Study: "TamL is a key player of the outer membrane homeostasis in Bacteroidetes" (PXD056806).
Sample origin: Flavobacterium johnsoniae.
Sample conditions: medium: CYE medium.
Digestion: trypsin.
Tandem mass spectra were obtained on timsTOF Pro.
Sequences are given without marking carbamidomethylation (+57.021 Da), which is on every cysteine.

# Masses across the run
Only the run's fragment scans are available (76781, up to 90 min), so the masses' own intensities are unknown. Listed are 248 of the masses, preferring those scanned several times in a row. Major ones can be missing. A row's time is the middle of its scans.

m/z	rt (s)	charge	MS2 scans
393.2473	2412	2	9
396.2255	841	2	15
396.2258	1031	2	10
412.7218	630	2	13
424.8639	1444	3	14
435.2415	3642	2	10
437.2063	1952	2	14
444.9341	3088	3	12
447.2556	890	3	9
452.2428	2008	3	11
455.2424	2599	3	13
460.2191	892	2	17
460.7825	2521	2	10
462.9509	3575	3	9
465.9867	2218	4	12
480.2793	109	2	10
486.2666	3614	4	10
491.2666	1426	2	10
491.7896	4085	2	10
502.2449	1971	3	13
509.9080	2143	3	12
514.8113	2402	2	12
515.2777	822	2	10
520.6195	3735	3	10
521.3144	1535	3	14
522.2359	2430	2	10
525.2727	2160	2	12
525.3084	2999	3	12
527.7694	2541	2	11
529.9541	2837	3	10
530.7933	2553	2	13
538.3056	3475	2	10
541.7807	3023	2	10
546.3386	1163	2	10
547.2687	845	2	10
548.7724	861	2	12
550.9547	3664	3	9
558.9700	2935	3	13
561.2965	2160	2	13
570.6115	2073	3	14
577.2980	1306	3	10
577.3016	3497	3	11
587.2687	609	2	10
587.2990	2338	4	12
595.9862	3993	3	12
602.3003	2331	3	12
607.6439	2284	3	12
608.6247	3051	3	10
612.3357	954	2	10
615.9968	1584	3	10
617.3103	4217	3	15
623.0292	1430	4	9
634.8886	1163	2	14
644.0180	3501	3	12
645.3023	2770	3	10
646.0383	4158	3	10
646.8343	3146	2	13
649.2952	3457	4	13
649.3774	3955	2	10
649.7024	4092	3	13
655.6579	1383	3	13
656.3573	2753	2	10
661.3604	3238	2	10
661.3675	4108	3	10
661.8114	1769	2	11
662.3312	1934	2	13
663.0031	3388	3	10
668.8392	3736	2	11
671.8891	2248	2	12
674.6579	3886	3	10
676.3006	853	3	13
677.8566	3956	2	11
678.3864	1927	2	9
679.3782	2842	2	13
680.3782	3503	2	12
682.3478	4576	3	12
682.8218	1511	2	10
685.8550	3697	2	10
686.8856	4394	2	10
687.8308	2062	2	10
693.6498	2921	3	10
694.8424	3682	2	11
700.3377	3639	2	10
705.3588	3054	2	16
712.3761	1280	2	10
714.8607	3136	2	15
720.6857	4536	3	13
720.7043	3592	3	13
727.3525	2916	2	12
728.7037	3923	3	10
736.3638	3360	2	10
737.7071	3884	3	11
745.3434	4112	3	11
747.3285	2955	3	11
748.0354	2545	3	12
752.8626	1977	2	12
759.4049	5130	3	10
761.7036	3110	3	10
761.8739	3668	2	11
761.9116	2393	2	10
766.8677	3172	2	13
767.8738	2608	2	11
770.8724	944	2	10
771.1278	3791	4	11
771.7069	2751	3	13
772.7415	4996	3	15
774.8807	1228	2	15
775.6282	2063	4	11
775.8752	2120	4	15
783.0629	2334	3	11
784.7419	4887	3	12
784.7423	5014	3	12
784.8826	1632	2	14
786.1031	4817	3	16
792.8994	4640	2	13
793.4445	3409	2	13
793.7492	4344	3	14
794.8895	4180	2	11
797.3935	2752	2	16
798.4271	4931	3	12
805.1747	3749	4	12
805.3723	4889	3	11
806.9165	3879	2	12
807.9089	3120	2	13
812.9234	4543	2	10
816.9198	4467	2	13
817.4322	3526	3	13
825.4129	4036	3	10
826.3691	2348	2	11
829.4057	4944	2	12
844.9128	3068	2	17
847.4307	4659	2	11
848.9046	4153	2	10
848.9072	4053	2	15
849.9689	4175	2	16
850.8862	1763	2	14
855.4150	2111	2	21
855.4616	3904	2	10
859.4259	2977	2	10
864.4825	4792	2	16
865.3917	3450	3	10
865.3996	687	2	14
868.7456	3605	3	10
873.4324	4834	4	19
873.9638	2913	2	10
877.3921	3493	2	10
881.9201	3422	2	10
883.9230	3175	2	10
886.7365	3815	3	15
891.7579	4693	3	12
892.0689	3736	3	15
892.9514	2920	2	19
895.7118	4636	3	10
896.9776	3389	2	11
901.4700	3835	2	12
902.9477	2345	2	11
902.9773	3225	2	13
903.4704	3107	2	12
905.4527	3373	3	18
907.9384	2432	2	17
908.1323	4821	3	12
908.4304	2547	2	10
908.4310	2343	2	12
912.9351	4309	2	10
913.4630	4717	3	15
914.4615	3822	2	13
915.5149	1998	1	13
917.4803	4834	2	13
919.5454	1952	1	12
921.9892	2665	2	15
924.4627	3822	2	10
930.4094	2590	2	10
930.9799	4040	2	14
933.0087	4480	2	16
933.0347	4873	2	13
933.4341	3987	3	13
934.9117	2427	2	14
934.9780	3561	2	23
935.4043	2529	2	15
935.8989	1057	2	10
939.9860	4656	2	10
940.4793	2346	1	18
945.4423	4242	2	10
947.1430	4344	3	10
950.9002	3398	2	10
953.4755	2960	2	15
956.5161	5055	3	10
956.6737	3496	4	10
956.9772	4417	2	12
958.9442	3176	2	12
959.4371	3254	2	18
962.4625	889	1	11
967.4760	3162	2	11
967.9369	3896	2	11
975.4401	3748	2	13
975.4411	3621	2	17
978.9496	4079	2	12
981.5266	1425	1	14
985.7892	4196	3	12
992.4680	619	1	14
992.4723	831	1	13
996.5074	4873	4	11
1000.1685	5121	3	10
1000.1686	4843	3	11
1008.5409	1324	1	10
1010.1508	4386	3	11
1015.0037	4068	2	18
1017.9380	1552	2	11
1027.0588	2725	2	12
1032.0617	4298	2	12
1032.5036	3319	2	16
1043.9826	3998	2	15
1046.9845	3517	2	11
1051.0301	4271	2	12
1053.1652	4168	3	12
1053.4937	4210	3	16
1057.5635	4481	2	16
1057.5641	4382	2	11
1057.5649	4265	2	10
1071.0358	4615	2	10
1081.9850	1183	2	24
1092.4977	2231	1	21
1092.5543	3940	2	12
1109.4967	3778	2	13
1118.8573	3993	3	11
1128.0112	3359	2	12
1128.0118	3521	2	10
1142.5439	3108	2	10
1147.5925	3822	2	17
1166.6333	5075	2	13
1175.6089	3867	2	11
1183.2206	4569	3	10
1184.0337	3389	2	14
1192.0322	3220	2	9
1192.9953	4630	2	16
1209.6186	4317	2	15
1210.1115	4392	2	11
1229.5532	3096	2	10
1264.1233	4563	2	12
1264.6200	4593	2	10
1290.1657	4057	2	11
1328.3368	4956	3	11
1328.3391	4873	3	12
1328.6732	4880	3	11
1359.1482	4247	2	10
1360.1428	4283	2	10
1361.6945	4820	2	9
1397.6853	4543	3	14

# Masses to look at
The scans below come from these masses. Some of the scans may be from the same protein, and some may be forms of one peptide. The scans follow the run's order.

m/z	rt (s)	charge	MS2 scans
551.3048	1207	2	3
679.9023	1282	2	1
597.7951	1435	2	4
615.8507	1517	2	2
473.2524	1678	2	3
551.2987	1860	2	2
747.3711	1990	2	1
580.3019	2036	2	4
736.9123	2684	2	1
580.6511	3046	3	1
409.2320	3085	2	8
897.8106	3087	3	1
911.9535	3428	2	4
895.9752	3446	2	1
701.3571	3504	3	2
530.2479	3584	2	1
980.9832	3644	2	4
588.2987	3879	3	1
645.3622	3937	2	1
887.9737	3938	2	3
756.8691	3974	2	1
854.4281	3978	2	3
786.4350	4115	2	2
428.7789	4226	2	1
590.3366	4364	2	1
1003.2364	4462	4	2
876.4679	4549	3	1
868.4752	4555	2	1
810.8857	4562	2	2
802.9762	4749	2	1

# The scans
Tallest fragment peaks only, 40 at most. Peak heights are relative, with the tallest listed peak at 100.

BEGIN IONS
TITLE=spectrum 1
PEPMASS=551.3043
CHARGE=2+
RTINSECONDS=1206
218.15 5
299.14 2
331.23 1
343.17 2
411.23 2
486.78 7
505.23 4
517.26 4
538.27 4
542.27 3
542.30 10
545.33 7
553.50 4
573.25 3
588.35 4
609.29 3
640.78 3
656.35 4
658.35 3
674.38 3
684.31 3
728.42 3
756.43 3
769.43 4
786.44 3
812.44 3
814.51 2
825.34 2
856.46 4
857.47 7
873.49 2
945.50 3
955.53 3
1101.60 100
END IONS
Assigned peaks:
mz,ion
786.44,y6
873.49,y7
486.78,y8++
656.35,b6
769.43,y6-NH3
856.46,y7-NH3
955.53,y8-NH3
411.23,b4-H2O
542.30,p-H2O++
1101.60,p
Top hit: EVSLQVDRR (98%)

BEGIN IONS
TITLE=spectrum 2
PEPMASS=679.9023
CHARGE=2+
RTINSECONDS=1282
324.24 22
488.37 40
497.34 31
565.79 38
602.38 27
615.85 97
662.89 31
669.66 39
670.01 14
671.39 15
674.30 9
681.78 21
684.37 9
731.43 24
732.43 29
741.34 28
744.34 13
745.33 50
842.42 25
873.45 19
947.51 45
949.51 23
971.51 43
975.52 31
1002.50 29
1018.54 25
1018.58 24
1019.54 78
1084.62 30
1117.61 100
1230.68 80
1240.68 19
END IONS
Assigned peaks:
mz,ion
602.38,y5
731.43,y6
947.51,y8
1018.54,y9
1117.61,y10
1230.68,y11
615.85,y11++
971.51,b9
671.39,p-NH3++
Top hit: KLVASEEDVIKK (99%)

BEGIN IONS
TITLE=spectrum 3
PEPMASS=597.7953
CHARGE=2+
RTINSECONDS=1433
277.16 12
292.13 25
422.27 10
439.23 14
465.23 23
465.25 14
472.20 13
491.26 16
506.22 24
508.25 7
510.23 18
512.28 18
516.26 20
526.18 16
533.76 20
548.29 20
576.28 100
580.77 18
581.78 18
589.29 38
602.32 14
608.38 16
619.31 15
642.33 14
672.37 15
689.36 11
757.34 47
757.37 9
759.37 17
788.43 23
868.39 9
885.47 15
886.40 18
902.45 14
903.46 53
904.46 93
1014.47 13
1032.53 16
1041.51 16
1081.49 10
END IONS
Assigned peaks:
mz,ion
576.28,y4
689.36,y5
788.43,y6
903.46,y7
516.26,y8++
292.13,b2
506.22,b4
619.31,b5
1014.47,y8-NH3
589.29,p-NH3++
465.25,internal-DVIH
Top hit: YQDVIHYEK (99%)

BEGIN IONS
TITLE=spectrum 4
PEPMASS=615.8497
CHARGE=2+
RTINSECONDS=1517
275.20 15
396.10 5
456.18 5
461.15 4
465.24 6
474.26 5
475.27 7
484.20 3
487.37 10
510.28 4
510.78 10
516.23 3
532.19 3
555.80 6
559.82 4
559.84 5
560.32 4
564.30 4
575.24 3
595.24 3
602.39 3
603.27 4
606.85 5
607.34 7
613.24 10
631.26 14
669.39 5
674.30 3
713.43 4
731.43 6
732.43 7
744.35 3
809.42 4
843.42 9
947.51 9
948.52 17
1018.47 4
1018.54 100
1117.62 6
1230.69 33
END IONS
Relative to scan 2, this peptide measures about 128.11 Da lighter. Recurring here: that scan's y5, y6, y8, y9 and y10. Moved by the same mass: that scan's b9 to 843.42 (b8 here).
Assigned peaks:
mz,ion
275.20,y2
487.37,y4
602.39,y5
731.43,y6
947.51,y8
474.26,y8++
1018.54,y9
1117.62,y10
744.35,b7
843.42,b8
713.43,y6-H2O
465.24,y8-H2O++
606.85,p-H2O++
607.34,p-NH3++
1230.69,p
461.15,internal-SEED
Top hit: LVASEEDVIKK (99%)

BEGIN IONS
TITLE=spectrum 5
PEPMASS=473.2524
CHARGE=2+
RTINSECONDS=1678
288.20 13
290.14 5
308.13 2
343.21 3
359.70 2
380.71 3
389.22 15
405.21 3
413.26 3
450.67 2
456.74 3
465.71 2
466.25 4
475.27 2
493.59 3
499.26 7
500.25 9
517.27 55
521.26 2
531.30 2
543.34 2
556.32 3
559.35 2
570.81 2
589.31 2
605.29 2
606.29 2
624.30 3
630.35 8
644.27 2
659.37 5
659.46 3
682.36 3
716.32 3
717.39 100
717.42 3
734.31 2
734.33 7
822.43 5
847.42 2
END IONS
Assigned peaks:
mz,ion
290.14,y2
389.22,y3
517.27,y4
630.35,y5
717.39,y6
499.26,y4-H2O
500.25,y4-NH3
Top hit: EVSLQVDR (99%)

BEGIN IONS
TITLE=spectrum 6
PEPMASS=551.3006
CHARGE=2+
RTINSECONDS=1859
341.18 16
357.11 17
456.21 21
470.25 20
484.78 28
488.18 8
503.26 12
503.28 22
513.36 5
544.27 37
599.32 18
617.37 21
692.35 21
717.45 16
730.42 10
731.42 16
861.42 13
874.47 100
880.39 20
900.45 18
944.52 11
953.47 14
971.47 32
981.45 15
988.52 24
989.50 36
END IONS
Assigned peaks:
mz,ion
503.28,y4
730.42,y6
874.47,y8
988.52,y9
599.32,b6
971.47,y9-NH3
Top hit: INGSNILENK (90%)

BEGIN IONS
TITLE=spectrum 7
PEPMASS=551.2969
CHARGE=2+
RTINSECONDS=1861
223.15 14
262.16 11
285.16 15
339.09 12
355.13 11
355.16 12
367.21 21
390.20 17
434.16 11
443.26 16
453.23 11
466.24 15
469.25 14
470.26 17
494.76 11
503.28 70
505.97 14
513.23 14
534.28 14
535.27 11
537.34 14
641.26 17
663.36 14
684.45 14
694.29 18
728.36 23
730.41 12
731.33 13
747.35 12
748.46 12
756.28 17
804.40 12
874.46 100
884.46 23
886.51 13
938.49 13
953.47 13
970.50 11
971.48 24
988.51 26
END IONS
Same precursor as scan 6 and at about the same time. Recurring here: scan 6's y4, y6, y8 and y9.
Assigned peaks:
mz,ion
390.20,y3
503.28,y4
730.41,y6
874.46,y8
988.51,y9
494.76,y9++
285.16,b3
970.50,y9-H2O
971.48,y9-NH3
355.16,b4-NH3
470.26,internal-NILE
Top hit: INGSNILENK (99%)

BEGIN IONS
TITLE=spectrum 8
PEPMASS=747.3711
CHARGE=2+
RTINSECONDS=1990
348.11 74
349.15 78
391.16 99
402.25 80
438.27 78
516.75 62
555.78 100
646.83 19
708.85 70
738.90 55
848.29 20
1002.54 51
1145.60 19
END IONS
Assigned peaks:
mz,ion
438.27,y3
516.75,y8++
1145.60,y9
646.83,y10++
349.15,b3
Top hit: NSFITSNYEYKK (90%)

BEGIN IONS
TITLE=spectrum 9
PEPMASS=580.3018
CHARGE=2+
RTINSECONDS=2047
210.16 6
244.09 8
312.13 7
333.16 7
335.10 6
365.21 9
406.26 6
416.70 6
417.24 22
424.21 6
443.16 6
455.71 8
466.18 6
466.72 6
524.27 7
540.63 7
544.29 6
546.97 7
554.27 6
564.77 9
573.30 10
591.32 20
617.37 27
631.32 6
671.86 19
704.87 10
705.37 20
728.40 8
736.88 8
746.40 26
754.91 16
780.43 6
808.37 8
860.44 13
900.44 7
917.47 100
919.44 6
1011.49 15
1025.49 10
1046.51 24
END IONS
Assigned peaks:
mz,ion
417.24,y3
617.37,y5
746.40,y6
860.44,y7
917.47,y8
1046.51,y9
728.40,y6-H2O
900.44,y8-NH3
244.09,internal-NE
Top hit: IEGNESLLER (99%)

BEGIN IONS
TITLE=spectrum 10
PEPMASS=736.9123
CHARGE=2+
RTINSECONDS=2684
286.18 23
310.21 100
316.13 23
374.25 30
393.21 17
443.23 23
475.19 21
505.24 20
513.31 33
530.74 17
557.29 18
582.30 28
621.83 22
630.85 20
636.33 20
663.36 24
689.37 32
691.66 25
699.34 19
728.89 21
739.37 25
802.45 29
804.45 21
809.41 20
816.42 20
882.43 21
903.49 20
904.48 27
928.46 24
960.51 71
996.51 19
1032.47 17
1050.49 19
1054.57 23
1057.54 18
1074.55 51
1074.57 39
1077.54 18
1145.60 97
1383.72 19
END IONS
Assigned peaks:
mz,ion
689.37,y6
802.45,y7
903.49,y8
960.51,y9
1074.55,y10
1145.60,y11
513.31,b5
393.21,y7-NH3++
1057.54,y10-NH3
310.21,b3-H2O
286.18,internal-TIA
316.13,internal-NNS
Top hit: LTIANGTINNSNIK (90%)

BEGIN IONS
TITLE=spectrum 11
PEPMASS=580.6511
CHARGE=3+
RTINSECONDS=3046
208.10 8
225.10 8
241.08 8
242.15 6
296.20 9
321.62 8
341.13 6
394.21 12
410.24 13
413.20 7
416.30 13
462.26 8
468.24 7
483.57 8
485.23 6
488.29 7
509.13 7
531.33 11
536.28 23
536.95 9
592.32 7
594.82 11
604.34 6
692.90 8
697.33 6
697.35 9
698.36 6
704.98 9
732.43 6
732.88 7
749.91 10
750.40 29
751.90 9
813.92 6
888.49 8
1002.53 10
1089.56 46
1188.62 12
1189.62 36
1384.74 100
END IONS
Assigned peaks:
mz,ion
416.30,y3
531.33,y4
888.49,y7
1002.53,y8
1089.56,y9
1188.62,y10
594.82,y10++
1384.74,y12
462.26,y12+++
749.91,y13++
813.92,y14++
242.15,b2
536.28,y9-H2O++
296.20,internal-PVV
Top hit: IQNPVVSNEDLDKIR (99%)

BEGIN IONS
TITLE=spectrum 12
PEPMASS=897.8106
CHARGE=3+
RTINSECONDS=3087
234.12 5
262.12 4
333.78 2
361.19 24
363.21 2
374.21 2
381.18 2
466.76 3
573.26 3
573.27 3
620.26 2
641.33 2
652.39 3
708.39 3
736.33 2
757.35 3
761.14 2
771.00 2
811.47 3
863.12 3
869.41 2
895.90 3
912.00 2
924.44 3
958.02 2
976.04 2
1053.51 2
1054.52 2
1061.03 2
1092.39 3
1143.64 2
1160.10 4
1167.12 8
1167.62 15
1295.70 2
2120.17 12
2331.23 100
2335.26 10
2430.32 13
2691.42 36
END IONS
Assigned peaks:
mz,ion
811.47,y9
912.00,y20++
976.04,y21++
2331.23,y25
2430.32,y26
262.12,b2
361.19,b3
573.27,b5
869.41,b8
1160.10,b24++
234.12,a2
Top hit: NFVPDPAQSSVAAPAAQTKPAAAKPAVS (90%)

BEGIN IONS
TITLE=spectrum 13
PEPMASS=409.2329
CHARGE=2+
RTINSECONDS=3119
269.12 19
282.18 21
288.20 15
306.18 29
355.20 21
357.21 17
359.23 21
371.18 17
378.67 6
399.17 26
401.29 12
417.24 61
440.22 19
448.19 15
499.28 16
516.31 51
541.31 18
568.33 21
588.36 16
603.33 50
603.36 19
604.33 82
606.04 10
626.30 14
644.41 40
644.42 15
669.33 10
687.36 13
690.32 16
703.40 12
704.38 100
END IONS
Assigned peaks: nothing assigned
Top hit: no peptide assigned

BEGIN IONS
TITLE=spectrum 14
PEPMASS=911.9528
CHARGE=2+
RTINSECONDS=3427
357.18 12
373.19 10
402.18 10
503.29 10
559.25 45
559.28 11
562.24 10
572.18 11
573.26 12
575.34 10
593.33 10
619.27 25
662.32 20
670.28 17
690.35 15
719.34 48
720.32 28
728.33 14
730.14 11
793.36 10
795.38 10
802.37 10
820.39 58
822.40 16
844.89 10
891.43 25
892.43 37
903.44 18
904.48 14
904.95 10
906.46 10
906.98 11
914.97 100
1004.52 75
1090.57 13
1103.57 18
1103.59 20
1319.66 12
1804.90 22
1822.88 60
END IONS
Assigned peaks:
mz,ion
662.32,y6
719.34,y7
820.39,y8
891.43,y9
1004.52,y10
1103.57,y11
1319.66,y13
357.18,b3
619.27,b5
720.32,b6
402.18,y8-NH3++
802.37,b7-NH3
903.44,p-NH3++
1822.88,p
Top hit: LENFDTVIATGSNNTAR (99%)

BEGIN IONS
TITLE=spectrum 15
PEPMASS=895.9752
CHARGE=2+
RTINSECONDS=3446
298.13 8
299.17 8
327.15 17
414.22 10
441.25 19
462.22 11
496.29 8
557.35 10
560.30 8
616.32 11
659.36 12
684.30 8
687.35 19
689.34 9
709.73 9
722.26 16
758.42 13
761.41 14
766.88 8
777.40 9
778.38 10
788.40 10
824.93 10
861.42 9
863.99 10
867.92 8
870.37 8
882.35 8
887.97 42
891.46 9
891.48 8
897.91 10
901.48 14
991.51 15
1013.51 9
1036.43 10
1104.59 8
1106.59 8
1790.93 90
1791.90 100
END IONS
Assigned peaks:
mz,ion
761.41,y9
991.51,y11
1104.59,y12
824.93,y17++
441.25,b5
687.35,b7
901.48,b9
1013.51,b10-NH3
1790.93,p
Top hit: AAALNM[Oxidation]VITETGAGSAVAK (90%)

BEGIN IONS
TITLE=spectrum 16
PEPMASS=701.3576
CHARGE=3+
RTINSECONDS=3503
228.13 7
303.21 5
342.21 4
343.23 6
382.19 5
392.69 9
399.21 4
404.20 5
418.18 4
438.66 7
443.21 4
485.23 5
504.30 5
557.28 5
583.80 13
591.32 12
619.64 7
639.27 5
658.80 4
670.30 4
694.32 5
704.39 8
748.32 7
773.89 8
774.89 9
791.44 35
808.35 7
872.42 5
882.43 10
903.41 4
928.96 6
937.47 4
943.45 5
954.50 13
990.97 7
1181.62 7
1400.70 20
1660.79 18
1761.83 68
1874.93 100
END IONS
Assigned peaks:
mz,ion
504.30,y4
591.32,y5
704.39,y6
791.44,y7
954.50,y8
1181.62,y10
1660.79,y15
1761.83,y16
1874.93,y17
228.13,b2
557.28,b5
937.47,y8-NH3
872.42,y16-H2O++
928.96,y17-H2O++
903.41,b9-H2O
Top hit: NILTDSGGYQVYSLSSNRK (99%)

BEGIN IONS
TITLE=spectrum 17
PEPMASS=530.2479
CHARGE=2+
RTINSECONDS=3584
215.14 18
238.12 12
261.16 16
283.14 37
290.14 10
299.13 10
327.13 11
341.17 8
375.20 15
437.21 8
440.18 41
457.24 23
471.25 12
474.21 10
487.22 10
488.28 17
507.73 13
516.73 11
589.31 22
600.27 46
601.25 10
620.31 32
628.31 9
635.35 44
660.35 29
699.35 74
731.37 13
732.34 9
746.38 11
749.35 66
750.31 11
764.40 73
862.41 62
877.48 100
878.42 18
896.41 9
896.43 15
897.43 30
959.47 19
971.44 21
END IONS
Assigned peaks:
mz,ion
457.24,y3
620.31,y4
749.35,y5
896.43,y6
440.18,b3
878.42,y6-H2O
283.14,a2
Top hit: YFEYYFK (95%)
Likely interfering peptide: TPYVYFDR/2 at m/z 530.76, with y4 600.27, y5 699.35, y6 862.41, y7 959.47

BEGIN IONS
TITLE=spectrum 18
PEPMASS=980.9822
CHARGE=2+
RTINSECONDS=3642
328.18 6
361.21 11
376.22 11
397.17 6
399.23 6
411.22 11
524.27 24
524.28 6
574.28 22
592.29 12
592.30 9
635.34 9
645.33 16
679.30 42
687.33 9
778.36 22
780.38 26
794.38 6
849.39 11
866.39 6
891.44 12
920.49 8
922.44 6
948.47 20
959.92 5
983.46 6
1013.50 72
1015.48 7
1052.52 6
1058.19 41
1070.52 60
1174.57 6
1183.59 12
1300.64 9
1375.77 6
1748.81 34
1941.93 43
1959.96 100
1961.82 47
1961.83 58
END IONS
Assigned peaks:
mz,ion
361.21,y3
687.33,y5
1013.50,y8
1070.52,y9
1748.81,y15
376.22,b3
592.30,b5
778.36,b7
891.44,b8
948.47,b9
866.39,y15-NH3++
922.44,y16-H2O++
645.33,b6-H2O
Top hit: VIYSEADLGPQTYYVDK (99%)

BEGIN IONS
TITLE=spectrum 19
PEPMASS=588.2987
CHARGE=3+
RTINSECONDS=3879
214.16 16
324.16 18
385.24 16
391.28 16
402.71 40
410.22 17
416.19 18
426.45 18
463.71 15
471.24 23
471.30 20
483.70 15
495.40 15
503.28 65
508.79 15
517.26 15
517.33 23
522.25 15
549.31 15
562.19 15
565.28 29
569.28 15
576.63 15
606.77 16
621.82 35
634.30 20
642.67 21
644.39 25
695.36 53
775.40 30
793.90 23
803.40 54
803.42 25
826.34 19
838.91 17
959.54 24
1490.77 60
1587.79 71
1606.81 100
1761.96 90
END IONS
Assigned peaks:
mz,ion
503.28,y4
565.28,y9++
621.82,y10++
695.36,y11++
1490.77,y12
1587.79,y13-NH3
793.90,y13-H2O++
Top hit: SANTFIHDNFLLENK (90%)

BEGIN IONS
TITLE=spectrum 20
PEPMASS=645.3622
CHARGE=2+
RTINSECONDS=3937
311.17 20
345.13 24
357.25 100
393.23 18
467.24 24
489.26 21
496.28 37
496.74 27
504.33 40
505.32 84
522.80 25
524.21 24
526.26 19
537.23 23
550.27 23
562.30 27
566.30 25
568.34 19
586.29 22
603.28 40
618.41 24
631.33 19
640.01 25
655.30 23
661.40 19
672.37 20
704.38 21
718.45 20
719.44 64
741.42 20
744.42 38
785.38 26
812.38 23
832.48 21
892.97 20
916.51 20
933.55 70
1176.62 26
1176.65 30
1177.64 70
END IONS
Assigned peaks:
mz,ion
357.25,y3
504.33,y4
718.45,y6
832.48,y7
933.55,y8
1176.62,y10
916.51,y8-NH3
522.80,y9-NH3++
655.30,b6-H2O
Top hit: IDQTNTLFPLK (99%)

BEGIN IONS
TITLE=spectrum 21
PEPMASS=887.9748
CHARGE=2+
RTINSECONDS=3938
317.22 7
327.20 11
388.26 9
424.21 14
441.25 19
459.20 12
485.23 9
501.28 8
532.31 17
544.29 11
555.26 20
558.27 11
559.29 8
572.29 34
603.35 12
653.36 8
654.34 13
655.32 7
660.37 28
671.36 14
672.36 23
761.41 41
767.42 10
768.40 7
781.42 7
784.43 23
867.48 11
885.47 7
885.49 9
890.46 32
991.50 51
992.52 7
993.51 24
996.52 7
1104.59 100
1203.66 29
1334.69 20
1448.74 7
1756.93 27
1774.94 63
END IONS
Compared with scan 15, the neutral mass is about 16.00 Da lighter. The peaks in common include scan 15's b5, y9, y11 and y12. Shifted by that mass: scan 15's b7 to 671.36, b9 to 885.49.
Assigned peaks:
mz,ion
317.22,y3
388.26,y4
532.31,y6
603.35,y7
660.37,y8
761.41,y9
890.46,y10
991.50,y11
1104.59,y12
1203.66,y13
1334.69,y14
1448.74,y15
781.42,y16++
327.20,b4
441.25,b5
572.29,b6
671.36,b7
784.43,b8
885.49,b9
544.29,y12-NH3++
555.26,b6-NH3
867.48,b9-H2O
996.52,b10-H2O
1774.94,p
Top hit: AAALNMVITETGAGSAVAK (99%)

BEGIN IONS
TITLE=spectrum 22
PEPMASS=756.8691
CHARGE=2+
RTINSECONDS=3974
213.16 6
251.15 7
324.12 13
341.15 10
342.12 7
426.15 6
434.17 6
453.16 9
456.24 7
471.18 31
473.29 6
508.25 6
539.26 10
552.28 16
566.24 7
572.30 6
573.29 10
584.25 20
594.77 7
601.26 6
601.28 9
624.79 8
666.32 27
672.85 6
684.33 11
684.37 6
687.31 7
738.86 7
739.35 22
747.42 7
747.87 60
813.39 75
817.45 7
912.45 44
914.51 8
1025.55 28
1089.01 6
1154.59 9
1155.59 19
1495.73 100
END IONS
Assigned peaks:
mz,ion
552.28,y4
666.32,y5
813.39,y6
912.45,y7
1025.55,y8
1154.59,y9
601.28,b5
684.33,y11-NH3++
341.15,b3-H2O
342.12,b3-NH3
471.18,b4-NH3
584.25,b5-NH3
573.29,a5
747.87,p-H2O++
Top hit: QTEELVFNTFER (99%)

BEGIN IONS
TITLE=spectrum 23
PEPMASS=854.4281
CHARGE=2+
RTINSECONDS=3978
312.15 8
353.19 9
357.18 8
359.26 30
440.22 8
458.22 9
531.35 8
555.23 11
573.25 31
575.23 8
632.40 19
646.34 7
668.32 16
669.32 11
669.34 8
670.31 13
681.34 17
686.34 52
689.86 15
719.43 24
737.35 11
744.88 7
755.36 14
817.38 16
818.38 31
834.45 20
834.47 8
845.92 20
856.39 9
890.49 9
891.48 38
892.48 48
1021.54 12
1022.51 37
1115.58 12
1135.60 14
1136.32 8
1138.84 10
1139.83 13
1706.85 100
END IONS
Assigned peaks: nothing assigned
Top hit: not identified
Some peaks fit a peptide that may have been co-isolated: SLEQDLMGNSTTAVIK/2 at m/z 853.93, with b4 458.22, y5 531.35, b5 573.25, y6 632.40, b6 686.34, y7 719.43, b7 817.38, y9 890.49

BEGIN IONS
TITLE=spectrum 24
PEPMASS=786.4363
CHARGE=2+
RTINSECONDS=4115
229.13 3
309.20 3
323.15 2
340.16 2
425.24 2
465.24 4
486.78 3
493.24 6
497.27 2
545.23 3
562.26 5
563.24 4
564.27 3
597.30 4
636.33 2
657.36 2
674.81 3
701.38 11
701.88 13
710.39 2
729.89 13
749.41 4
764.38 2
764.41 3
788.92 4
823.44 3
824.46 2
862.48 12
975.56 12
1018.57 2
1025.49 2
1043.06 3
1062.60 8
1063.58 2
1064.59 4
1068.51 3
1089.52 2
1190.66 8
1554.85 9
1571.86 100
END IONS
Assigned peaks:
mz,ion
749.41,y6
862.48,y7
975.56,y8
1062.60,y9
1190.66,y10
701.38,y12++
729.89,y13++
597.30,b6
710.39,b7
493.24,b5-NH3
1571.86,p
701.88,y12++ iso1
Top hit: IGPNQSLICTVTLR (99%)

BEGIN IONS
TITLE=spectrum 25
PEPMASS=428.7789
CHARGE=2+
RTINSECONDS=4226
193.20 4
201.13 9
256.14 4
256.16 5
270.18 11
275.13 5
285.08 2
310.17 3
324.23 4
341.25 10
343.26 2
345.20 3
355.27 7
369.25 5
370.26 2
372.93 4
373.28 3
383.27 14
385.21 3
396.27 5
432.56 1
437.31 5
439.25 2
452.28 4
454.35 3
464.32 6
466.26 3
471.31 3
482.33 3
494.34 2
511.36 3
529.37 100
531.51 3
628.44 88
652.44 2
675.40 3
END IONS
Assigned peaks:
mz,ion
373.28,y3
529.37,y5
628.44,y6
310.17,b3-H2O
201.13,a2
383.27,internal-VGLL
Top hit: DLVVGLLK (85%); or another sequence or form (15%)

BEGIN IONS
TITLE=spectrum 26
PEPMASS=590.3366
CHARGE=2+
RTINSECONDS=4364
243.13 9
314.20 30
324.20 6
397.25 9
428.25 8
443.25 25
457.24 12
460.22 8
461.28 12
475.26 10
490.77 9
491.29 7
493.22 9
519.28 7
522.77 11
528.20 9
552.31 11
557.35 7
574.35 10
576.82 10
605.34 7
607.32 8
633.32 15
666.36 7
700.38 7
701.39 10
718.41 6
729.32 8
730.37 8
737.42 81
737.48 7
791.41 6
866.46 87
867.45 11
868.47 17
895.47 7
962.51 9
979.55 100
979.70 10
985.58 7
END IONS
Assigned peaks:
mz,ion
461.28,y4
574.35,y5
737.42,y6
866.46,y7
979.55,y8
314.20,b3
443.25,b4
962.51,y8-NH3
701.39,b6-H2O
428.25,internal-INLS
519.28,internal-ILEY
Top hit: SILEYINLSK (99%)

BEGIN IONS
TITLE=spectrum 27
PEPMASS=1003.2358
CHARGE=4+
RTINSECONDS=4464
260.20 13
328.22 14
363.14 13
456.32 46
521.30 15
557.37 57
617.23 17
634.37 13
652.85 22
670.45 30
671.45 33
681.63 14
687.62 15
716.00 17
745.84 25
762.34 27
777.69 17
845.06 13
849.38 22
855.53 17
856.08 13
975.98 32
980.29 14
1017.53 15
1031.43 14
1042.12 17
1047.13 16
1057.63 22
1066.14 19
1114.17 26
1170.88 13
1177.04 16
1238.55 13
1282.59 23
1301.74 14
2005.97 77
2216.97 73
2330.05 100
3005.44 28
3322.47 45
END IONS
Assigned peaks:
mz,ion
260.20,y2
456.32,y4
557.37,y5
670.45,y6
855.53,y8
1057.63,y10
652.85,y12++
1238.55,b22++
2005.97,y19-NH3
3322.47,b31-NH3
671.45,y6 iso1
Top hit: GVPNIVHGVNHNEYDPDENDIFSAASCTTNAITPVLK as its M+1 isotope (45%); or another sequence or form (55%)

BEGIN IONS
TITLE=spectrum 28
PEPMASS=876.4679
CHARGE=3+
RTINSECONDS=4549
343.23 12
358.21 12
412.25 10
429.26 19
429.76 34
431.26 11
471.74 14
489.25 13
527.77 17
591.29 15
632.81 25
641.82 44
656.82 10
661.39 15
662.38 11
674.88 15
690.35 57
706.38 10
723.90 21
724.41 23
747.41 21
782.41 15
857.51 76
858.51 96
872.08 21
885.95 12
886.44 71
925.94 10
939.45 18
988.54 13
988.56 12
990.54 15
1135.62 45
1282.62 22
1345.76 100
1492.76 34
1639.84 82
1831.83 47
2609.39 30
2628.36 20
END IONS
Assigned peaks:
mz,ion
661.39,y7
857.51,y9
429.26,y9++
988.54,y10
1135.62,y11
1345.76,y13
723.90,y14++
939.45,b10
591.29,b12++
1282.62,b13
641.82,b13++
690.35,b14++
1492.76,b15
1639.84,b16
885.95,b17++
632.81,b13-H2O++
358.21,internal-PIF
724.41,y14++ iso1
Top hit: AGSITTDHGVIETPIFMPVGTVASVK (90%)

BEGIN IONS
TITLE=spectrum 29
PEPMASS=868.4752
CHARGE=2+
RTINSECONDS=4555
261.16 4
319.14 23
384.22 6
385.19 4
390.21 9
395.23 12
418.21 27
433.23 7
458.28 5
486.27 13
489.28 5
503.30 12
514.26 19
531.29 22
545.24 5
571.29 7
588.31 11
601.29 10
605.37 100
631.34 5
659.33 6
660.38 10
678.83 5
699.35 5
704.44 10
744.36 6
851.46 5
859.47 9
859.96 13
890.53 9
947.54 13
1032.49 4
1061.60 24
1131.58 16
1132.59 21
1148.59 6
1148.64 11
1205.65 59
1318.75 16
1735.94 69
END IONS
Assigned peaks:
mz,ion
395.23,y3
605.37,y5
704.44,y6
890.53,y8
947.54,y9
1061.60,y10
1148.64,y11
1205.65,y12
1318.75,y13
319.14,b3
418.21,b4
531.29,b5
588.31,b6
1032.49,b11
1131.58,b12
514.26,b5-NH3
571.29,b6-NH3
390.21,a4
503.30,a5
859.47,p-H2O++
859.96,p-NH3++
1735.94,p
261.16,internal-LF
384.22,internal-GNVL
Top hit: FGNVLGSNGSVVPLFTK (99%)

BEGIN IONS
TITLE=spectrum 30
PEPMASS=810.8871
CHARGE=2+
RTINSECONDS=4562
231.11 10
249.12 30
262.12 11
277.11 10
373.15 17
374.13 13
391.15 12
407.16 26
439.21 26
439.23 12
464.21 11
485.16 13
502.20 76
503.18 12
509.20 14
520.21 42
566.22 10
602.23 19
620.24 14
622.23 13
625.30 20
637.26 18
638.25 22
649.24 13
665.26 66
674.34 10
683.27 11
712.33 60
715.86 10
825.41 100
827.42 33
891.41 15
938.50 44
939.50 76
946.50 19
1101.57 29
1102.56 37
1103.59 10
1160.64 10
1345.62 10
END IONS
Assigned peaks:
mz,ion
439.21,y3
625.30,y4
712.33,y5
825.41,y6
938.50,y7
1101.57,y8
277.11,b2
520.21,b4
683.27,b5
1345.62,b10
373.15,b3-H2O
374.13,b3-NH3
502.20,b4-H2O
503.18,b4-NH3
665.26,b5-H2O
249.12,a2
262.12,internal-FN
407.16,internal-NEY
566.22,internal-SWYE
Top hit: EFNEYILSWYEK (99%)

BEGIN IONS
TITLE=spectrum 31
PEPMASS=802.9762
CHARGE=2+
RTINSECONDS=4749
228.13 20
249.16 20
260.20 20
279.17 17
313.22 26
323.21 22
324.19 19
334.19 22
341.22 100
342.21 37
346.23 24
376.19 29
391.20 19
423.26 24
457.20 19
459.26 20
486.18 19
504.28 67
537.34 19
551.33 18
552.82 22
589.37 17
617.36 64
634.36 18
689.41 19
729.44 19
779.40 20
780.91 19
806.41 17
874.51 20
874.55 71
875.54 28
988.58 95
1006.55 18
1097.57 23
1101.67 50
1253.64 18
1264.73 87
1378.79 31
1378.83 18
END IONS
Assigned peaks:
mz,ion
260.20,y2
423.26,y3
874.55,y7
988.58,y8
1101.67,y9
551.33,y9++
1264.73,y10
689.41,y11++
228.13,b2
341.22,b3
504.28,b4
617.36,b5
323.21,b3-H2O
324.19,b3-NH3
313.22,a3
589.37,a5
391.20,internal-YIN
Top hit: NLIYINPQLLYLK (99%)

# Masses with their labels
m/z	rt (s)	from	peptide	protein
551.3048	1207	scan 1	EVSLQVDRR	Glyceraldehyde-3-phosphate dehydrogenase (A0A1M5JR67)
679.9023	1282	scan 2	KLVASEEDVIKK	gldI
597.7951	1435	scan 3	YQDVIHYEK	Acyl-CoA reductase (LuxC) (A0A1M5P254)
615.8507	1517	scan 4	LVASEEDVIKK	gldI
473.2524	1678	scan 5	EVSLQVDR	Glyceraldehyde-3-phosphate dehydrogenase (A0A1M5JR67)
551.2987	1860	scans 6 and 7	INGSNILENK	Uncharacterized protein (A5FMY6)
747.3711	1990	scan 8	NSFITSNYEYKK	Uncharacterized protein (A5FMY6)
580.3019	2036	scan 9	IEGNESLLER	Uncharacterized protein (A5FCA6)
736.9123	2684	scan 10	LTIANGTINNSNIK	Uncharacterized protein (A5FMY6)
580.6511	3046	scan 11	IQNPVVSNEDLDKIR	Glutamate synthase [NADPH] large chain (A0A1M5PZL2)
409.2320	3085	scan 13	unassigned	-
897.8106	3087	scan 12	NFVPDPAQSSVAAPAAQTKPAAAKPAVS	gldI
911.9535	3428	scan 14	LENFDTVIATGSNNTAR	Acyl-CoA reductase (LuxC) (A0A1M5P254)
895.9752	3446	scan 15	AAALNM[Oxidation]VITETGAGSAVAK	Glyceraldehyde-3-phosphate dehydrogenase (A0A1M5JR67)
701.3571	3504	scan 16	NILTDSGGYQVYSLSSNRK	tgt
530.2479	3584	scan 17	YFEYYFK	Acyl-CoA reductase (LuxC) (A0A1M5P254)
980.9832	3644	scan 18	VIYSEADLGPQTYYVDK	gldI
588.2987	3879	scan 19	SANTFIHDNFLLENK	uxaC
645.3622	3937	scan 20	IDQTNTLFPLK	Uncharacterized protein (A5FMY6)
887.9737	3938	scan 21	AAALNMVITETGAGSAVAK	Glyceraldehyde-3-phosphate dehydrogenase (A0A1M5JR67)
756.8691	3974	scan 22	QTEELVFNTFER	Uncharacterized protein (A5FCA6)
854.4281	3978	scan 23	unassigned	-
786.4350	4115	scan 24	IGPNQSLICTVTLR	gldI
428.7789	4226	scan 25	DLVVGLLK	Aminotransferase (A0A1M5FXS2)
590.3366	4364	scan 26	SILEYINLSK	Uncharacterized protein (A5FCA6)
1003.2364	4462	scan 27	GVPNIVHGVNHNEYDPDENDIFSAASCTTNAITPVLK as its M+1 isotope (only a guess)	Glyceraldehyde-3-phosphate dehydrogenase (A0A1M5JR67), if the peptide is right
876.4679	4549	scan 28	AGSITTDHGVIETPIFMPVGTVASVK	tgt
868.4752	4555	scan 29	FGNVLGSNGSVVPLFTK	Polysaccharide biosynthesis protein CapD (A5FN62)
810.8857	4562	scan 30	EFNEYILSWYEK	Formylglycine-generating enzyme, required for sulfatase activity, contains SUMF1/FGE domain (A0A1M5NXV8)
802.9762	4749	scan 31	NLIYINPQLLYLK	Uncharacterized protein (A5FMY6)

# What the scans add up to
- Scans 1, 5, 15 and 21: 3 peptides of Glyceraldehyde-3-phosphate dehydrogenase (SAMN05444388_102659, A0A1M5JR67). These scans cover residues 10-18 and 340-358 of its 482 residues. Scan 27 may belong here too.
- Scans 2, 4, 12, 18 and 24: 5 peptides of Peptidyl-prolyl cis-trans isomerase (gldI, Q8KRN4). These scans cover residues 47-58, 109-125 and 164-205 of its 218 residues.
- Scans 3, 14 and 17: 3 peptides of Acyl-CoA reductase (LuxC) (SAMN05444388_105207, A0A1M5P254). These scans cover residues 157-180 and 244-252 of its 354 residues.
- Scans 6, 7, 8, 10, 20 and 31: 5 peptides of Uncharacterized protein (Fjoh_0402, A5FMY6). These scans cover residues 26-35, 373-395, 438-450 and 539-552 of its 566 residues.
- Scans 9, 22 and 26: 3 peptides of Uncharacterized protein (Fjoh_4154, A5FCA6). These scans cover residues 10-19, 90-101 and 271-280 of its 453 residues.
- Scans 16 and 28: 2 peptides of Queuine tRNA-ribosyltransferase (tgt, A0A1J7CDK7). These scans cover residues 16-41 and 88-106 of its 376 residues.